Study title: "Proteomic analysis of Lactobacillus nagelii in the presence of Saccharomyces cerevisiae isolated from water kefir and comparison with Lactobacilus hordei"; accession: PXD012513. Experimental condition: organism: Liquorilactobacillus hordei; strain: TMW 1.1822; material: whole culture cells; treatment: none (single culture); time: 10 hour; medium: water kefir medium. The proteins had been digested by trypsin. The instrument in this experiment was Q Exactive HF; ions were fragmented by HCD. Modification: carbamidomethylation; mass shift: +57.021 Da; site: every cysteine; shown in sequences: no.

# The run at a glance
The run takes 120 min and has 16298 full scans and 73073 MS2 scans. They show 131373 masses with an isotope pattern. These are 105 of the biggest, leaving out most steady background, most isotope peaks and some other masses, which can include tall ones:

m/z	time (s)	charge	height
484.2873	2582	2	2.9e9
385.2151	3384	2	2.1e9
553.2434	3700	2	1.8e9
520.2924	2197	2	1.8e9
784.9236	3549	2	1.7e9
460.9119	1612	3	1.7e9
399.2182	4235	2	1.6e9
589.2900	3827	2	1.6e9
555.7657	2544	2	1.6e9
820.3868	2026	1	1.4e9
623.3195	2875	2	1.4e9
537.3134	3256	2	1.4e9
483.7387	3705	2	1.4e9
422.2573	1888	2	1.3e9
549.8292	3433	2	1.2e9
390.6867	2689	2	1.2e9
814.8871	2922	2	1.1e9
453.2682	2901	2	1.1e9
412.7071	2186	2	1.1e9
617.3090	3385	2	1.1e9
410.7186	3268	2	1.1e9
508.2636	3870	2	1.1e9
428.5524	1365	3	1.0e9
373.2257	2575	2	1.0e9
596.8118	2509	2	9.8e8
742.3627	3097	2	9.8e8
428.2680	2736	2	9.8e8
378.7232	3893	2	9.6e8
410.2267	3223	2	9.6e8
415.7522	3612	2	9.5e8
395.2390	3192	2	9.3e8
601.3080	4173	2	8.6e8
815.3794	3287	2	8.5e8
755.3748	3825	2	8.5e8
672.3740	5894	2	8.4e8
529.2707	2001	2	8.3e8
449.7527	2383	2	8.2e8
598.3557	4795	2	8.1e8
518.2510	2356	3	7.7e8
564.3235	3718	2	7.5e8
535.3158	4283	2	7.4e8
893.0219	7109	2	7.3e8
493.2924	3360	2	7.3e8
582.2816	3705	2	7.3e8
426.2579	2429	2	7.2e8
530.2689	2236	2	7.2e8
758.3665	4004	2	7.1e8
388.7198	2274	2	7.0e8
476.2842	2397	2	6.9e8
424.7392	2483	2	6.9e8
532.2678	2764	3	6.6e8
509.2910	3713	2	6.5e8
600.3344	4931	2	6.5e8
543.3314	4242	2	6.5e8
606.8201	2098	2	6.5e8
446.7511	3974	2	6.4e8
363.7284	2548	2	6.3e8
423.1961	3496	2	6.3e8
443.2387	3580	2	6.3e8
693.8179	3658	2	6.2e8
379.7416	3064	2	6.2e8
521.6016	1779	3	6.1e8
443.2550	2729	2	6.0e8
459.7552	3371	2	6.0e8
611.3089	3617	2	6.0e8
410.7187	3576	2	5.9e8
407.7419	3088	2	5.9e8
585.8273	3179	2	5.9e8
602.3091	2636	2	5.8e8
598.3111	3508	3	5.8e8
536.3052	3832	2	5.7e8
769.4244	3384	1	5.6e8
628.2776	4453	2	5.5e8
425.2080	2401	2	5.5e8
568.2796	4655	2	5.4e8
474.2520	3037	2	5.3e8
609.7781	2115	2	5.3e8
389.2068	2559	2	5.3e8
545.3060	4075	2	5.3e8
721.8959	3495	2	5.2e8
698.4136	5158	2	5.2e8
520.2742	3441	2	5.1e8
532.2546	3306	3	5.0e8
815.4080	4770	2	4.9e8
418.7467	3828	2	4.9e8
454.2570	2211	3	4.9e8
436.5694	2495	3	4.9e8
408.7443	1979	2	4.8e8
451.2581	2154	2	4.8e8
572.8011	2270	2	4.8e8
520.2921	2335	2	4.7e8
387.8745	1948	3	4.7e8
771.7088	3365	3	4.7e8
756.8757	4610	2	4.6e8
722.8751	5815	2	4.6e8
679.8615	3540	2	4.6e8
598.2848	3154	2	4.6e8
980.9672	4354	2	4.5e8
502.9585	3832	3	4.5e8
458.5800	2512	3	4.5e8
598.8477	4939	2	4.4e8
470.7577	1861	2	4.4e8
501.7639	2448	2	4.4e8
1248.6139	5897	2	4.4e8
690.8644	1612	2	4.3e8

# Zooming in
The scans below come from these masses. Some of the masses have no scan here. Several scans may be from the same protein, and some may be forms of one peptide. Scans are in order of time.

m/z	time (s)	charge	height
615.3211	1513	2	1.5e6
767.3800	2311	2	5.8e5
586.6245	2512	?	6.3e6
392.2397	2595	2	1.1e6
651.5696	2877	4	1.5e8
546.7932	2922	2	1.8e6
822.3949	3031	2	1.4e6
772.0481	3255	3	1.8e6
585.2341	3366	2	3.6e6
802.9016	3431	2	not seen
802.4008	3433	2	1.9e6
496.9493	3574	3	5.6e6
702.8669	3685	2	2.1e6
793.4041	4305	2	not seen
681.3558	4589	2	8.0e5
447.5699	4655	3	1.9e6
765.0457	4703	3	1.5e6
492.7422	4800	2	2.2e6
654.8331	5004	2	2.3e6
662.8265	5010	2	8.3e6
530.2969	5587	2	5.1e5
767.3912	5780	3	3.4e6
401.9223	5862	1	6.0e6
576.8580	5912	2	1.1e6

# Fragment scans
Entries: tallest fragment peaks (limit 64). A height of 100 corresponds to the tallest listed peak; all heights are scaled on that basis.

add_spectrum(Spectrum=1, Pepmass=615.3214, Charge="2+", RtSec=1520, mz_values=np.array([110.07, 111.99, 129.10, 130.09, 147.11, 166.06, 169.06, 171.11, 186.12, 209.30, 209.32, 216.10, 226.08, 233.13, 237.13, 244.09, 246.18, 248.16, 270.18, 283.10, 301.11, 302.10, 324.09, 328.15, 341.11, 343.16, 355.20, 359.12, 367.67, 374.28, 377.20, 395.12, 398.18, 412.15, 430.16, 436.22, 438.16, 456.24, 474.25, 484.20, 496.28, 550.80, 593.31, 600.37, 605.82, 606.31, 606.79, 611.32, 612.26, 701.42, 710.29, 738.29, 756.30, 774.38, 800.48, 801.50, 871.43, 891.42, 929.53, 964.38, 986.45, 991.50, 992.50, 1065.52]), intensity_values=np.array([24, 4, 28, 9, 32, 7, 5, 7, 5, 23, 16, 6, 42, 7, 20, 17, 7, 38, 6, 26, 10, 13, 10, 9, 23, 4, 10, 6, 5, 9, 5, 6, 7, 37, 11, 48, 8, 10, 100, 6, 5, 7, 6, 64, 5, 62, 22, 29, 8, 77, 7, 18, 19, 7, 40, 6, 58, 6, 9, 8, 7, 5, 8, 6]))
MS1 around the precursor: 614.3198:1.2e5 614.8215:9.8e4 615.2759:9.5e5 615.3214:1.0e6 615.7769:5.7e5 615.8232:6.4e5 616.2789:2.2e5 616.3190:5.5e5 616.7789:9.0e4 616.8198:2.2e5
Top hit: EGNEVTPEKVK (0.98)
Source protein: UPF0291 protein BSQ49_06780 (BSQ49_06780, A0A3Q8CSY5, Liquorilactobacillus hordei)
Fragment assignments: 129.10: y1-H2O, 130.09: y1-NH3, 147.11: y1, 169.06: b2-H2O, 246.18: y2, 283.10: b3-H2O, 301.11: b3, 328.15: int(TPE), 343.16: int(NEV), 355.20: int(PEK), 374.28: y3, 412.15: b4-H2O, 430.16: b4, 456.24: int(TPEK), 550.80: y10++, 600.37: y5, 606.31: parent-H2O++, 612.26: b6-H2O, 701.42: y6, 710.29: b7-NH3, 800.48: y7, 929.53: y8, 1065.52: b10-H2O
Probably mixed in: ENDPYHPETK, charge 2, m/z 615.28; its peaks: 244.09: b2, 248.16: y2, 359.12: b3, 377.20: y3, 474.25: y4, 611.32: y5, 756.30: b6, 774.38: y6, 871.43: y7

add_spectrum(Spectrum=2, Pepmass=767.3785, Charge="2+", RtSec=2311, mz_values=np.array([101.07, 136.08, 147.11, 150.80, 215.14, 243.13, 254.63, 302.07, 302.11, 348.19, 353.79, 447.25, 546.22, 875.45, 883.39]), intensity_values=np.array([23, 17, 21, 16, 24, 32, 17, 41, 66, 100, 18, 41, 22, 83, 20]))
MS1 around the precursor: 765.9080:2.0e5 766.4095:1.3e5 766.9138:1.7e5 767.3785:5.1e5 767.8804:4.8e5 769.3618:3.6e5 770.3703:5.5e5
Top hit: SSQNEISNQVVSNK (0.90)
Source protein: Type VII secretion protein EsaA (BSQ49_01720, A0A3Q8CC76, Liquorilactobacillus hordei)
Fragment assignments: 101.07: imm. Q, 147.11: y1, 215.14: int(EI-CO), 243.13: int(EI), 348.19: y3, 447.25: y4, 546.22: b5, 875.45: y8

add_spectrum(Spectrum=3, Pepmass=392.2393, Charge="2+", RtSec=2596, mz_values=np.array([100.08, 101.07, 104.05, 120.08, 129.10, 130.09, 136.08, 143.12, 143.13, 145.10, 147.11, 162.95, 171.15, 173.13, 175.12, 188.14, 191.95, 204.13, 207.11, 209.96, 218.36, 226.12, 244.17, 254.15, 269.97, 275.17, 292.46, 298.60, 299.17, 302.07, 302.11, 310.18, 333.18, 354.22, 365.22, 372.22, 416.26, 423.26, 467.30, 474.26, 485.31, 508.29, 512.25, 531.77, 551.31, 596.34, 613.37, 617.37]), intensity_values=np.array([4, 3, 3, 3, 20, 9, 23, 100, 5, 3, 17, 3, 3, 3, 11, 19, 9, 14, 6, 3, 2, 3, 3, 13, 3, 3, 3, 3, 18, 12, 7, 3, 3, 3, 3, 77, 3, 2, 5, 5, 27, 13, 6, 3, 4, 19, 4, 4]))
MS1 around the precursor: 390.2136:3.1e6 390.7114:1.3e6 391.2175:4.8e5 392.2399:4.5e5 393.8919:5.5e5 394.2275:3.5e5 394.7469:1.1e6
Top hit: [Acetyl]-AGKIPQK (0.45); AGK[Acetyl]IPQK (0.25); other (0.30)
Same sequence; the site is what is uncertain.
Source protein: UPF0291 protein BSQ49_06780 (BSQ49_06780, A0A3Q8CSY5, Liquorilactobacillus hordei), if the peptide is right
Fragment assignments (first sequence): 101.07: imm. Q, 129.10: y1-H2O, 130.09: y1-NH3, 147.11: y1, 275.17: y2, 299.17: b3, 354.22: y3-H2O, 372.22: y3, 467.30: y4-H2O, 485.31: y4

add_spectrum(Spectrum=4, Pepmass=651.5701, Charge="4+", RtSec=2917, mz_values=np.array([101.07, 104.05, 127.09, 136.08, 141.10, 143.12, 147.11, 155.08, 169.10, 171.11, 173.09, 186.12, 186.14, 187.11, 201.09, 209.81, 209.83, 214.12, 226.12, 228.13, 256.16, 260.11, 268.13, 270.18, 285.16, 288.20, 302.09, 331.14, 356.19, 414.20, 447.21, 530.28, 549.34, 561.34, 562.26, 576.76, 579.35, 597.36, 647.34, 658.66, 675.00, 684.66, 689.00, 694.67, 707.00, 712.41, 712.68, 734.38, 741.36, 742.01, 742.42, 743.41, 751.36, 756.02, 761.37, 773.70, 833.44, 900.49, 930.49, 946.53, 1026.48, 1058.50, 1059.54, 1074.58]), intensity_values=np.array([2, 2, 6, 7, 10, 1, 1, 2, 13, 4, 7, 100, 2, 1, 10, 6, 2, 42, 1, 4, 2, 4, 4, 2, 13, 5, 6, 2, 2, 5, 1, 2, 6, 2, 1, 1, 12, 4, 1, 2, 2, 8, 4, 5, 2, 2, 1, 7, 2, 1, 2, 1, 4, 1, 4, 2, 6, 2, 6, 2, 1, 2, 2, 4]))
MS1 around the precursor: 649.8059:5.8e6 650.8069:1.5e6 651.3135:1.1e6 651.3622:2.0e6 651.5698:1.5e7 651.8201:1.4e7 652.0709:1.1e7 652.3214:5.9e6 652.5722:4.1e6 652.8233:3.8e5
Top hit: no confident match

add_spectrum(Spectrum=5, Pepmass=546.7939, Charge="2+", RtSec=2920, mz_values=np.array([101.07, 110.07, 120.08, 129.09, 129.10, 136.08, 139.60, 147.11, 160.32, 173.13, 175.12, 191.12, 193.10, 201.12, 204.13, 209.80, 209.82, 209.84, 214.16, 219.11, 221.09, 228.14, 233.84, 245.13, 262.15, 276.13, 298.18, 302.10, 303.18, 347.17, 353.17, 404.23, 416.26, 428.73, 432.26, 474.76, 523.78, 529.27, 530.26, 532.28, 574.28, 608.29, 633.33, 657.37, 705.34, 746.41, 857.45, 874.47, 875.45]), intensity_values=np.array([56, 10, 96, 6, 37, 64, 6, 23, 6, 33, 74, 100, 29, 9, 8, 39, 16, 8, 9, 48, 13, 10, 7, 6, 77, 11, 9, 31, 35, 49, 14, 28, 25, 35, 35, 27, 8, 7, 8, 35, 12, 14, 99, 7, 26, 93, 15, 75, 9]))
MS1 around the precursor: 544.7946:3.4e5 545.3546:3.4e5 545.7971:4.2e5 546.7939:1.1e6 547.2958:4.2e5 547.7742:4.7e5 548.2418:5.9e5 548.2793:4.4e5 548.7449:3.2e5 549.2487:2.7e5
Top hit: AFQLTQTQR (0.99)
Source protein: Type VII secretion protein EsaA (BSQ49_01720, A0A3Q8CC76, Liquorilactobacillus hordei)
Fragment assignments: 101.07: imm. Q, 120.08: imm. F, 175.12: y1, 191.12: a2, 219.11: b2, 276.13: int(FQ), 303.18: y2, 347.17: b3, 404.23: y3, 428.73: y7-H2O++, 532.28: y4, 633.33: y5, 746.41: y6, 857.45: y7-NH3, 874.47: y7

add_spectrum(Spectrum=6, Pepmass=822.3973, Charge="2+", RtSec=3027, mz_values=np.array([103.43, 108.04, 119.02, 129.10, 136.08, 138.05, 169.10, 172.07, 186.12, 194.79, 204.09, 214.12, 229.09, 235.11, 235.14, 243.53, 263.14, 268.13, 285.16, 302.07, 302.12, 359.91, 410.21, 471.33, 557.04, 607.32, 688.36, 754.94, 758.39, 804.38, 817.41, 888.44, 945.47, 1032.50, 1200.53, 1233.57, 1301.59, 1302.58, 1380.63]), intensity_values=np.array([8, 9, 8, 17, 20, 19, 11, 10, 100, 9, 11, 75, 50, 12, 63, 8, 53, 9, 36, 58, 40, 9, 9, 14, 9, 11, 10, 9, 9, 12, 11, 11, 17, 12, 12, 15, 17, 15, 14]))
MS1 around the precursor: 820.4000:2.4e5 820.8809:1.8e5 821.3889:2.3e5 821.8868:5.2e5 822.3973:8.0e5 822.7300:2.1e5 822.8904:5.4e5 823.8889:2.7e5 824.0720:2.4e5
Top hit: VYFSNSGAEANEGAVK as its M+1 isotope (0.90)
Source protein: (S)-3-amino-2-methylpropionate transaminase (BSQ49_08915, A0A3S6QVI1, Liquorilactobacillus hordei)
Fragment assignments: 129.10: y1-H2O, 136.08: imm. Y, 235.14: a2, 263.14: b2, 410.21: b3, 688.36: y7, 817.41: y8, 888.44: y9, 945.47: y10, 1032.50: y11, 1233.57: y13, 1380.63: y14

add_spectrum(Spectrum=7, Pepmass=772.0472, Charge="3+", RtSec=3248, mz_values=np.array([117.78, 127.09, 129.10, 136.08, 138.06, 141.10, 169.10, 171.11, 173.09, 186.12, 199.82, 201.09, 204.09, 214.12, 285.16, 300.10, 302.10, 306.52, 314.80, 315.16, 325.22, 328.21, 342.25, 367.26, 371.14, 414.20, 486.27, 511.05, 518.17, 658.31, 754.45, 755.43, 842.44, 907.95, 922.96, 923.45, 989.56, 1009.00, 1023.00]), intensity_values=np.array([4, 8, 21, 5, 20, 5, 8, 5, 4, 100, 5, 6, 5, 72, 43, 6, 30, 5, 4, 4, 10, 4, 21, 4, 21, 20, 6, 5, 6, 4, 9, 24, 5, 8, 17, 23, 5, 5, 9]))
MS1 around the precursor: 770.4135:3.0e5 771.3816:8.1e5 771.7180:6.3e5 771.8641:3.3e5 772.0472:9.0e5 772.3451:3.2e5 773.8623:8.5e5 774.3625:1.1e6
Top hit: unassigned

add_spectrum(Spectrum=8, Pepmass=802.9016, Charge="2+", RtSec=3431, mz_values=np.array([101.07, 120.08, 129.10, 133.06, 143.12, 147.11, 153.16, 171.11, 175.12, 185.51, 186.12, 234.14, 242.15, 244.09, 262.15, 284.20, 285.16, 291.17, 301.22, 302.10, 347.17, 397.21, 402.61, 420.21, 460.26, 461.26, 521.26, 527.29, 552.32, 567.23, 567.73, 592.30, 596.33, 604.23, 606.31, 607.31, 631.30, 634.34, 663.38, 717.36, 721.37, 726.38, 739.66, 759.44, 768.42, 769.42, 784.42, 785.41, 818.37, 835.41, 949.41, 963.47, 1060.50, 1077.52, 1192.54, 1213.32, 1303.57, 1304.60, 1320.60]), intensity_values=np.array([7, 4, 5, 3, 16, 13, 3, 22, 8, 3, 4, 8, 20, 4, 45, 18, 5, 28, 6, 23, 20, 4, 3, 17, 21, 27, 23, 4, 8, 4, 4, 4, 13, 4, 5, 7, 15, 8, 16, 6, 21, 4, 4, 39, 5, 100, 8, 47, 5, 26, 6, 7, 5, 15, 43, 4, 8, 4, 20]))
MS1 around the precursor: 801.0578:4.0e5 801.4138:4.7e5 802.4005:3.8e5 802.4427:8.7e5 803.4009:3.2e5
Top hit: GLLQDNQNSLTEGSK as its M+1 isotope (0.99)
Source protein: Type VII secretion protein EsaA (BSQ49_01720, A0A3Q8CC76, Liquorilactobacillus hordei)
Fragment assignments: 101.07: imm. Q, 129.10: y1-H2O, 143.12: a2, 147.11: y1, 171.11: b2, 234.14: y2, 284.20: b3, 291.17: y3, 420.21: y4, 521.26: y5, 527.29: b5, 634.34: y6, 717.36: y13++, 721.37: y7, 835.41: y8, 963.47: y9, 1060.50: y10-NH3, 1077.52: y10, 1192.54: y11, 1303.57: y12-NH3, 1320.60: y12

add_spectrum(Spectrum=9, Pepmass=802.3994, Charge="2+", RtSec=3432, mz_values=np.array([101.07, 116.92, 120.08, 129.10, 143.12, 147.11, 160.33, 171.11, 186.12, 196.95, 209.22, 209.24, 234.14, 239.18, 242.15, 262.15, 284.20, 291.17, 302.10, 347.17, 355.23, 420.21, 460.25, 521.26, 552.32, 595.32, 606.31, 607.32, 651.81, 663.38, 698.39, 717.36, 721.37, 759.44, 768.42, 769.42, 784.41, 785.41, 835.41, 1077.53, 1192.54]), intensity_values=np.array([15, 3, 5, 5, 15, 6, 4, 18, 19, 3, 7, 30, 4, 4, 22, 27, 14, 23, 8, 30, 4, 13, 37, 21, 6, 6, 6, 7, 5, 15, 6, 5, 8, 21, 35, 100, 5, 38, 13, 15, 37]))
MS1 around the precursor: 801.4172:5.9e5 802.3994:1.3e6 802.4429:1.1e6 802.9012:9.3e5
Top hit: GLLQDNQNSLTEGSK (0.99)
Source protein: Type VII secretion protein EsaA (BSQ49_01720, A0A3Q8CC76, Liquorilactobacillus hordei)
Fragment assignments: 101.07: imm. Q, 129.10: y1-H2O, 143.12: a2, 147.11: y1, 171.11: b2, 234.14: y2, 284.20: b3, 291.17: y3, 355.23: int(LLQ), 420.21: y4, 521.26: y5, 717.36: y13++, 721.37: y7, 835.41: y8, 1077.53: y10, 1192.54: y11

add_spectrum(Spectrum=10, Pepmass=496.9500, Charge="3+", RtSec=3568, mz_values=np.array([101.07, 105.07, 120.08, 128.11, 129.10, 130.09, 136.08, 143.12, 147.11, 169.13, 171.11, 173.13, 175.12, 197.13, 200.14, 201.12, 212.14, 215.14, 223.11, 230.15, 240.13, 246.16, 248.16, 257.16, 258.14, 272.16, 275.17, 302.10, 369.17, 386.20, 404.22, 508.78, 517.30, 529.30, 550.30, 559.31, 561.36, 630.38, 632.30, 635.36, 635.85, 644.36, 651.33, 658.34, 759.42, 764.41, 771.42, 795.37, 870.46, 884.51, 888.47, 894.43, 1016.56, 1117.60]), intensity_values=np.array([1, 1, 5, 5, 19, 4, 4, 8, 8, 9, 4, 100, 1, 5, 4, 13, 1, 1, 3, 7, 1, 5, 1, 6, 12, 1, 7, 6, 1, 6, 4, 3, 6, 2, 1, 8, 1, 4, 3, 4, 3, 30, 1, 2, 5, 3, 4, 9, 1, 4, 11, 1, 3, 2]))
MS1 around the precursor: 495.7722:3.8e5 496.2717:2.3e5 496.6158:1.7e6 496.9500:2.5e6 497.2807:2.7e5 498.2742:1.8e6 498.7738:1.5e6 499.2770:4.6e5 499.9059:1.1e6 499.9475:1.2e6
Top hit: SIGLTKEELIEQK as its M+1 isotope (0.99)
Source protein: UPF0291 protein BSQ49_06780 (BSQ49_06780, A0A3Q8CSY5, Liquorilactobacillus hordei)
Fragment assignments: 101.07: imm. Q, 129.10: y1-H2O, 130.09: y1-NH3, 143.12: int(IG-CO), 147.11: y1, 171.11: int(IG), 173.13: a2, 197.13: int(LT-H2O), 201.12: b2, 215.14: int(LT), 230.15: a3, 240.13: b3-H2O, 257.16: y2-H2O, 258.14: b3, 272.16: int(GLT), 275.17: y2, 386.20: y3-H2O, 404.22: y3, 508.78: y8++, 517.30: y4, 550.30: y9-H2O++, 559.31: y9++, 630.38: y5, 635.36: y11-H2O++, 644.36: y11++, 759.42: y6, 870.46: y7-H2O, 888.47: y7, 1016.56: y8, 1117.60: y9

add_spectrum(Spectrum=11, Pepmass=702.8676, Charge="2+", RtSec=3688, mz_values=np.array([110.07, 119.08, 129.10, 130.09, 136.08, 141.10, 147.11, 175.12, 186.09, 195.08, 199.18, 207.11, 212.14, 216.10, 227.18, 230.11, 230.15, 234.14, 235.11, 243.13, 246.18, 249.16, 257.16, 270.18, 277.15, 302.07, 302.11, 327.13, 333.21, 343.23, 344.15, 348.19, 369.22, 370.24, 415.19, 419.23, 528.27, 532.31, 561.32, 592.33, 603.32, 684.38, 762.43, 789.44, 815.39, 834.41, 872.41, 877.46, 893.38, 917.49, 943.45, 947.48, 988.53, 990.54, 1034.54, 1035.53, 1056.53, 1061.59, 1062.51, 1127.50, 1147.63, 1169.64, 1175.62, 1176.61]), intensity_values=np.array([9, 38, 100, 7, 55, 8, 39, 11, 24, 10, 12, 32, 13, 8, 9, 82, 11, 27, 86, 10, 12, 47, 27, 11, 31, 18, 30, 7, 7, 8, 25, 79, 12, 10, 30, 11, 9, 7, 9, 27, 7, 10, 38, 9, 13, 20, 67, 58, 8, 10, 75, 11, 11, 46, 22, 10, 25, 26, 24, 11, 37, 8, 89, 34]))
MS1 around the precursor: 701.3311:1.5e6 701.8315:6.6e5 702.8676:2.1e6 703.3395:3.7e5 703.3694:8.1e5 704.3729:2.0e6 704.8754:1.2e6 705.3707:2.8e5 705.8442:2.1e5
Top hit: TQNALDGLGTTVSK (0.99)
Source protein: Type VII secretion protein EsaA (BSQ49_01720, A0A3Q8CC76, Liquorilactobacillus hordei)
Fragment assignments: 129.10: y1-H2O, 130.09: y1-NH3, 147.11: y1, 230.11: b2, 234.14: y2, 327.13: b3-NH3, 333.21: y3, 344.15: b3, 415.19: b4, 592.33: y6, 762.43: y8, 877.46: y9, 990.54: y10, 1061.59: y11, 1175.62: y12

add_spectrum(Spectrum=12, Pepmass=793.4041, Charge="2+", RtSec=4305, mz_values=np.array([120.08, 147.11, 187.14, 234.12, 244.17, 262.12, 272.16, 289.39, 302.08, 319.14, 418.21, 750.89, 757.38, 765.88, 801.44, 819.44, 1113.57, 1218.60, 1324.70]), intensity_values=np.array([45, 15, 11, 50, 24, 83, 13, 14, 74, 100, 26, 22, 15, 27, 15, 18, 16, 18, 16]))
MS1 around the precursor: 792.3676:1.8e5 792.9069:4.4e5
Top hit: no peptide assigned

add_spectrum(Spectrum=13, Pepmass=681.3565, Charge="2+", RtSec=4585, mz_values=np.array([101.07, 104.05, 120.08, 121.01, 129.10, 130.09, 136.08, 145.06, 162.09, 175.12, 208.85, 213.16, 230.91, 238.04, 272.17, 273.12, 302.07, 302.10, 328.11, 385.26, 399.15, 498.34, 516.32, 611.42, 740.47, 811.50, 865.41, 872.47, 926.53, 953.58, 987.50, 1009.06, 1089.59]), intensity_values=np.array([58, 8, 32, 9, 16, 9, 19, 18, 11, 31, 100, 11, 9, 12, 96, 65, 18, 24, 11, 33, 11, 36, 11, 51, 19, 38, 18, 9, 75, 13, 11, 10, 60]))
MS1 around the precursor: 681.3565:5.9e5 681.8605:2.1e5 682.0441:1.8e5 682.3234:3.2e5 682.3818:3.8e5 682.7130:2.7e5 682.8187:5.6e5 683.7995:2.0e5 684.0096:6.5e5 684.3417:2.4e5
Top hit: SGQYDAEIIIPR (0.99)
Source protein: Type VII secretion protein EsaA (BSQ49_01720, A0A3Q8CC76, Liquorilactobacillus hordei)
Fragment assignments: 101.07: imm. Q, 136.08: imm. Y, 145.06: b2, 175.12: y1, 272.17: y2, 273.12: b3, 385.26: y3, 498.34: y4, 611.42: y5, 740.47: y6, 811.50: y7, 926.53: y8, 1089.59: y9

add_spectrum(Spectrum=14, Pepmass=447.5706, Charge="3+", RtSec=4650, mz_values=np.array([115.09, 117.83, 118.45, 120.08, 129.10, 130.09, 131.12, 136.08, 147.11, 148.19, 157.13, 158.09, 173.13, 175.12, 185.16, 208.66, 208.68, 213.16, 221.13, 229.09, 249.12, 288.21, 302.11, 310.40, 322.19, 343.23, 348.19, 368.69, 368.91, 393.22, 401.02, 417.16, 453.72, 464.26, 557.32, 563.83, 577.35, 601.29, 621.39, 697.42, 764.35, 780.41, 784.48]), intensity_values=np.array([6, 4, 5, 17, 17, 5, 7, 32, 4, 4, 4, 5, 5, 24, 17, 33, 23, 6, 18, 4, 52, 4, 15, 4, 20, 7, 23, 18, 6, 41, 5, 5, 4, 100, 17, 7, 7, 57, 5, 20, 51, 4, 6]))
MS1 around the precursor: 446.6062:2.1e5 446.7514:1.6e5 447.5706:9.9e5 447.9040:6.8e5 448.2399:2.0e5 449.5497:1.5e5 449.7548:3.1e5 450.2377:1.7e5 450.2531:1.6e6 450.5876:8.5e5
Top hit: SLREDYLAAFR (0.99)
Source protein: UPF0291 protein BSQ49_06780 (BSQ49_06780, A0A3Q8CSY5, Liquorilactobacillus hordei)
Fragment assignments: 120.08: imm. F, 136.08: imm. Y, 158.09: y1-NH3, 173.13: a2, 175.12: y1, 322.19: y2, 348.19: int(YLA), 393.22: y3, 464.26: y4, 577.35: y5, 601.29: b5, 764.35: b6

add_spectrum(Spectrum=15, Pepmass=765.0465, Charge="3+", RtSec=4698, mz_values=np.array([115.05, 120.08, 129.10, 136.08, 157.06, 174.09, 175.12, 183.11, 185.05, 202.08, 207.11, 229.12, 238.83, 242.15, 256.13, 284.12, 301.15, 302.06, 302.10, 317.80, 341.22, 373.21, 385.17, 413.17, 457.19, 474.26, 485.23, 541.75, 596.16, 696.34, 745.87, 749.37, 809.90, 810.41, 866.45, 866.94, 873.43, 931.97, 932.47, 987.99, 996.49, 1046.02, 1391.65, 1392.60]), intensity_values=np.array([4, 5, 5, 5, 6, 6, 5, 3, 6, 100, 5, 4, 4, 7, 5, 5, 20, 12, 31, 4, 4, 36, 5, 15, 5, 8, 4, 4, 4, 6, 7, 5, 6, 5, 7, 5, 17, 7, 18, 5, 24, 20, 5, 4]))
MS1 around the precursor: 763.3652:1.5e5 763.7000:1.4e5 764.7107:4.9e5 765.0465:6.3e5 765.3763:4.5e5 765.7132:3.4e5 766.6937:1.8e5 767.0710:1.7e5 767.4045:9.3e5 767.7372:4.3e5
Top hit: SNVEMLQVFNKEGNEVTPEK as its M+1 isotope (0.99)
Source protein: UPF0291 protein BSQ49_06780 (BSQ49_06780, A0A3Q8CSY5, Liquorilactobacillus hordei)
Fragment assignments: 120.08: imm. F, 129.10: y1-H2O, 174.09: a2, 185.05: b2-NH3, 202.08: b2, 229.12: y4-NH3++, 242.15: int(LQ), 284.12: b3-NH3, 301.15: b3, 341.22: int(LQV), 373.21: y3, 413.17: b4-NH3, 474.26: y4, 696.34: y12++, 745.87: y13++, 809.90: y14++, 866.45: y15++, 873.43: y8, 931.97: y16++, 932.47: y16++ 13C, 987.99: y17-NH3++, 996.49: y17++, 1046.02: y18++, 1391.65: y12

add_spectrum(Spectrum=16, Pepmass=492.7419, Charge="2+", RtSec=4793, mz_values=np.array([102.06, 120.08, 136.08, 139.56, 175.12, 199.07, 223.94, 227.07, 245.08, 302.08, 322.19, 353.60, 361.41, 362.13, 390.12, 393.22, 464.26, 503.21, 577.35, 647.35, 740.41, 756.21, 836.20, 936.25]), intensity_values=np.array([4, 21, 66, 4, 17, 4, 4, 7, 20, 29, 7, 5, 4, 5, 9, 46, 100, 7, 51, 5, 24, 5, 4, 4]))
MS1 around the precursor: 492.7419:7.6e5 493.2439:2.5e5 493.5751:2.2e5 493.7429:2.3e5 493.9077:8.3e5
Against scan 14, this peptide measures about 356.22 Da lighter. Shared peaks include scan 14's y1, y2, y3, y4 and y5. Moved by the same mass: scan 14's b5 to 245.08 (b2 here).
Top hit: EDYLAAFR (0.99)
Source protein: UPF0291 protein BSQ49_06780 (BSQ49_06780, A0A3Q8CSY5, Liquorilactobacillus hordei)
Fragment assignments: 102.06: a1, 120.08: imm. F, 136.08: imm. Y, 175.12: y1, 227.07: b2-H2O, 245.08: b2, 322.19: y2, 390.12: b3-H2O, 393.22: y3, 464.26: y4, 503.21: b4-H2O, 577.35: y5, 740.41: y6

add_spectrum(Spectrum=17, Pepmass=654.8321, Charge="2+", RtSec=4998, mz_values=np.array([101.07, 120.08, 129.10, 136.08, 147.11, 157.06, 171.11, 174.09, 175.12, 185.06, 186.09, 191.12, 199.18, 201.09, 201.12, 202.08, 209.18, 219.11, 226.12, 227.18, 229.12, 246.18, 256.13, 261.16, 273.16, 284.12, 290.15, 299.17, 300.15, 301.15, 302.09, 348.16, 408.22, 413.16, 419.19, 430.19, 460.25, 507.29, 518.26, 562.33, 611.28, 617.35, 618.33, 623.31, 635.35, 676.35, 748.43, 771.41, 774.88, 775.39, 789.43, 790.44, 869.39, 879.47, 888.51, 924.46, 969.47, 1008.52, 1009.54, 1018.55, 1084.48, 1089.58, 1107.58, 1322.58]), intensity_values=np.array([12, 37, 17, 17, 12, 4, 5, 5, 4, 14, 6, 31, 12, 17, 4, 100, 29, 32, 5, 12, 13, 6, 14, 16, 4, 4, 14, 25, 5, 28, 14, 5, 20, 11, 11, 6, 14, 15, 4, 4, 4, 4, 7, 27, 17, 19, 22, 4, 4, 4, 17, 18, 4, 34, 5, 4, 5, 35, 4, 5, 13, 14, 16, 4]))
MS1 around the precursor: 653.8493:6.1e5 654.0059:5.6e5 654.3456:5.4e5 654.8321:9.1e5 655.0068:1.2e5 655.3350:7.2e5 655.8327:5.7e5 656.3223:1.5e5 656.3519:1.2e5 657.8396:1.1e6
Top hit: SNVEMLQVFNK (0.99)
Source protein: UPF0291 protein BSQ49_06780 (BSQ49_06780, A0A3Q8CSY5, Liquorilactobacillus hordei)
Fragment assignments: 101.07: imm. Q, 120.08: imm. F, 129.10: y1-H2O, 147.11: y1, 174.09: a2, 185.06: b2-NH3, 201.12: int(VE-CO), 202.08: b2, 229.12: int(VE), 261.16: y2, 273.16: a3, 284.12: b3-NH3, 301.15: b3, 408.22: y3, 413.16: b4-NH3, 430.19: b4, 507.29: y4, 618.33: y5-NH3, 635.35: y5, 748.43: y6, 879.47: y7, 1008.52: y8, 1089.58: y9-H2O, 1107.58: y9
Probably mixed in: IGQILLTHDVMDYPTSR, charge 3, m/z 653.67; its peaks: 171.11: b2, 175.12: y1, 299.17: b3, 460.25: y4, 623.31: y5, 869.39: y7

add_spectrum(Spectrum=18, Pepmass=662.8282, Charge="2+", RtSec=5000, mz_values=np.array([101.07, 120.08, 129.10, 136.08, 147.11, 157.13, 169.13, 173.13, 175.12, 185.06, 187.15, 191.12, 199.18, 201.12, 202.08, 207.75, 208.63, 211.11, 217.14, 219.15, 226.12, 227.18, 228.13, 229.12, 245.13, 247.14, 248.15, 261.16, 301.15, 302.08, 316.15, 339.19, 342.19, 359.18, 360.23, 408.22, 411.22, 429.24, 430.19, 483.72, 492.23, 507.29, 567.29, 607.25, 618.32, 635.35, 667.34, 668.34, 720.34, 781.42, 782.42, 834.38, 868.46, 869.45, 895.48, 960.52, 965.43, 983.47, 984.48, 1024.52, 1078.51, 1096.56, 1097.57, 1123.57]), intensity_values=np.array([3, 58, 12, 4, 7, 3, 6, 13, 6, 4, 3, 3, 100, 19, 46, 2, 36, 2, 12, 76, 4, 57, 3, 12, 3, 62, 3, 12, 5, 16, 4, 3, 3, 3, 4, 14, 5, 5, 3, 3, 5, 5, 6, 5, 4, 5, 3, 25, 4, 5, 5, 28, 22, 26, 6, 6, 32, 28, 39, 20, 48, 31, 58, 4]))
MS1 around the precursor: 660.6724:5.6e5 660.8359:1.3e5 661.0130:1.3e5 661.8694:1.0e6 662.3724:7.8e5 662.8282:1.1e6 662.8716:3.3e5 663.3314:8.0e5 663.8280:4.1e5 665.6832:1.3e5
Relative to scan 17, this peptide measures about 15.99 Da heavier. Recurring here: that scan's b2, b3, b4, y1, y2, y3, y4 and y5. Moved by the same mass: scan 17's y7 to 895.48, y8 to 1024.52, y9 to 1123.57.
Top hit: SNVEM[Oxidation]LQVFNK (0.95)
Source protein: UPF0291 protein BSQ49_06780 (BSQ49_06780, A0A3Q8CSY5, Liquorilactobacillus hordei)
Fragment assignments: 101.07: imm. Q, 120.08: imm. F, 129.10: y1-H2O, 147.11: y1, 185.06: b2-NH3, 202.08: b2, 261.16: y2, 301.15: b3, 408.22: y3, 430.19: b4, 507.29: y4, 618.32: y5-NH3, 635.35: y5, 895.48: y7, 960.52: y8-CH4SO, 1024.52: y8, 1123.57: y9
Probably mixed in: LIIDSLTTQYR, charge 2, m/z 661.87; its peaks: 175.12: y1, 227.18: b2, 567.29: y4, 668.34: y5, 781.42: y6, 868.46: y7, 983.47: y8, 1096.56: y9

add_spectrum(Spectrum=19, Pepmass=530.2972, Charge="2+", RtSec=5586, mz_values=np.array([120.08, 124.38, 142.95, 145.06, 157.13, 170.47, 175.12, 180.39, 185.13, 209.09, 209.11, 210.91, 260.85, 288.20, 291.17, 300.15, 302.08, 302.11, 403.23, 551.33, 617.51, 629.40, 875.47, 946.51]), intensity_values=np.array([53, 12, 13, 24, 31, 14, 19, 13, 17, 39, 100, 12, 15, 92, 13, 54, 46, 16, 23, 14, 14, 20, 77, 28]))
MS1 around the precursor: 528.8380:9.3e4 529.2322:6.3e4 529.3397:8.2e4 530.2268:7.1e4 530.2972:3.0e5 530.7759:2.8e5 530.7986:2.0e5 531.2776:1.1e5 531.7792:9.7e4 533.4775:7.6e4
Top hit: IADMLLDIR (0.99)
Source protein: Transcriptional regulator (BSQ49_10540, A0A3Q8CEF6, Liquorilactobacillus hordei)
Fragment assignments: 157.13: a2, 175.12: y1, 185.13: b2, 288.20: y2, 300.15: b3, 403.23: y3, 629.40: y5, 875.47: y7, 946.51: y8

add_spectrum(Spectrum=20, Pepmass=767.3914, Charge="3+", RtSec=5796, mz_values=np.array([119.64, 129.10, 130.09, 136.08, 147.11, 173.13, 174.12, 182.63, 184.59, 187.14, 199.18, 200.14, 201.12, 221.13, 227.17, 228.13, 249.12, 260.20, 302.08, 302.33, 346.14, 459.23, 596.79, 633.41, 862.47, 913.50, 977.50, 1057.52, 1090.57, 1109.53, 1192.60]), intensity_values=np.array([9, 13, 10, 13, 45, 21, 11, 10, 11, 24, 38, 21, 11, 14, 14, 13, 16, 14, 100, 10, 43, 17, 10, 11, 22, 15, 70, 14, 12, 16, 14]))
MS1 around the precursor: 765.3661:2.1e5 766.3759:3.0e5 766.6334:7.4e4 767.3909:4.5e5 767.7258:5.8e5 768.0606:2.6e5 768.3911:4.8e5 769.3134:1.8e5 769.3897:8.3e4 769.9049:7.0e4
Top hit: no peptide assigned

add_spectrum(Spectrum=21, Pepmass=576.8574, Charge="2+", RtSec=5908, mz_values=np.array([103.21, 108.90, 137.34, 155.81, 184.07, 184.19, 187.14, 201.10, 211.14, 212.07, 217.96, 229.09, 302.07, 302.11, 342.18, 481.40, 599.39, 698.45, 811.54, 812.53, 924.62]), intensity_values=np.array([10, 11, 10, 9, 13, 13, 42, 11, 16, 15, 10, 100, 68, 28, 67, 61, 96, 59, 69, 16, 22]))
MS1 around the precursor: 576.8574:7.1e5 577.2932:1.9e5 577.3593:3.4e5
Top hit: NNLLVPLLTR (0.90)
Source protein: Transcriptional regulator (BSQ49_10540, A0A3Q8CEF6, Liquorilactobacillus hordei)
Fragment assignments: 201.10: a2, 211.14: int(PL), 212.07: b2-NH3, 229.09: b2, 342.18: b3, 599.39: y5, 698.45: y6, 811.54: y7, 924.62: y8

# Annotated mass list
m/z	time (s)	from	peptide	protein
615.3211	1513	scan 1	EGNEVTPEKVK	UPF0291 protein BSQ49_06780 (A0A3Q8CSY5)
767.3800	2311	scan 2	SSQNEISNQVVSNK	Type VII secretion protein EsaA (A0A3Q8CC76)
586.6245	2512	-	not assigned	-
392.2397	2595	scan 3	[Acetyl]-AGKIPQK (only a guess)	UPF0291 protein BSQ49_06780 (A0A3Q8CSY5), if the peptide is right
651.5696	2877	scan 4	not assigned	-
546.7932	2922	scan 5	AFQLTQTQR	Type VII secretion protein EsaA (A0A3Q8CC76)
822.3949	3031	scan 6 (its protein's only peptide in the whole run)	VYFSNSGAEANEGAVK as its M+1 isotope	(S)-3-amino-2-methylpropionate transaminase (A0A3S6QVI1) (rests on one peptide)
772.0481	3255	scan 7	not assigned	-
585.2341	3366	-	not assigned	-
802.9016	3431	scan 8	GLLQDNQNSLTEGSK as its M+1 isotope	Type VII secretion protein EsaA (A0A3Q8CC76)
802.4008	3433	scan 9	GLLQDNQNSLTEGSK	Type VII secretion protein EsaA (A0A3Q8CC76)
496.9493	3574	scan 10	SIGLTKEELIEQK as its M+1 isotope	UPF0291 protein BSQ49_06780 (A0A3Q8CSY5)
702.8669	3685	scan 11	TQNALDGLGTTVSK	Type VII secretion protein EsaA (A0A3Q8CC76)
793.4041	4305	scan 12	not assigned	-
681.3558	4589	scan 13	SGQYDAEIIIPR	Type VII secretion protein EsaA (A0A3Q8CC76)
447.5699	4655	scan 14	SLREDYLAAFR	UPF0291 protein BSQ49_06780 (A0A3Q8CSY5)
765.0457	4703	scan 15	SNVEMLQVFNKEGNEVTPEK as its M+1 isotope	UPF0291 protein BSQ49_06780 (A0A3Q8CSY5)
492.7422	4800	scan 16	EDYLAAFR	UPF0291 protein BSQ49_06780 (A0A3Q8CSY5)
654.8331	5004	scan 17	SNVEMLQVFNK	UPF0291 protein BSQ49_06780 (A0A3Q8CSY5)
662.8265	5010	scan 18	SNVEM[Oxidation]LQVFNK	UPF0291 protein BSQ49_06780 (A0A3Q8CSY5)
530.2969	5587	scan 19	IADMLLDIR	Transcriptional regulator (A0A3Q8CEF6)
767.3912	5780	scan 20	not assigned	-
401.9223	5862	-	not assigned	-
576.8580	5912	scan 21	NNLLVPLLTR	Transcriptional regulator (A0A3Q8CEF6)

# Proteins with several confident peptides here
- Scans 1, 10, 14, 15, 16, 17 and 18: 6 peptides of UPF0291 protein BSQ49_06780 (BSQ49_06780, A0A3Q8CSY5, Liquorilactobacillus hordei). These scans cover residues 22-45 and 50-71 of its 82 residues. Scan 3 may belong here too.
- Scans 2, 5, 8, 9, 11 and 13: 5 peptides of Type VII secretion protein EsaA (BSQ49_01720, A0A3Q8CC76, Liquorilactobacillus hordei). These scans cover residues 96-107, 132-145, 234-248, 336-344 and 864-877 of its 1131 residues.
- Scans 19 and 21: 2 peptides of Transcriptional regulator (BSQ49_10540, A0A3Q8CEF6, Liquorilactobacillus hordei). These scans cover residues 103-112 and 117-125 of its 184 residues.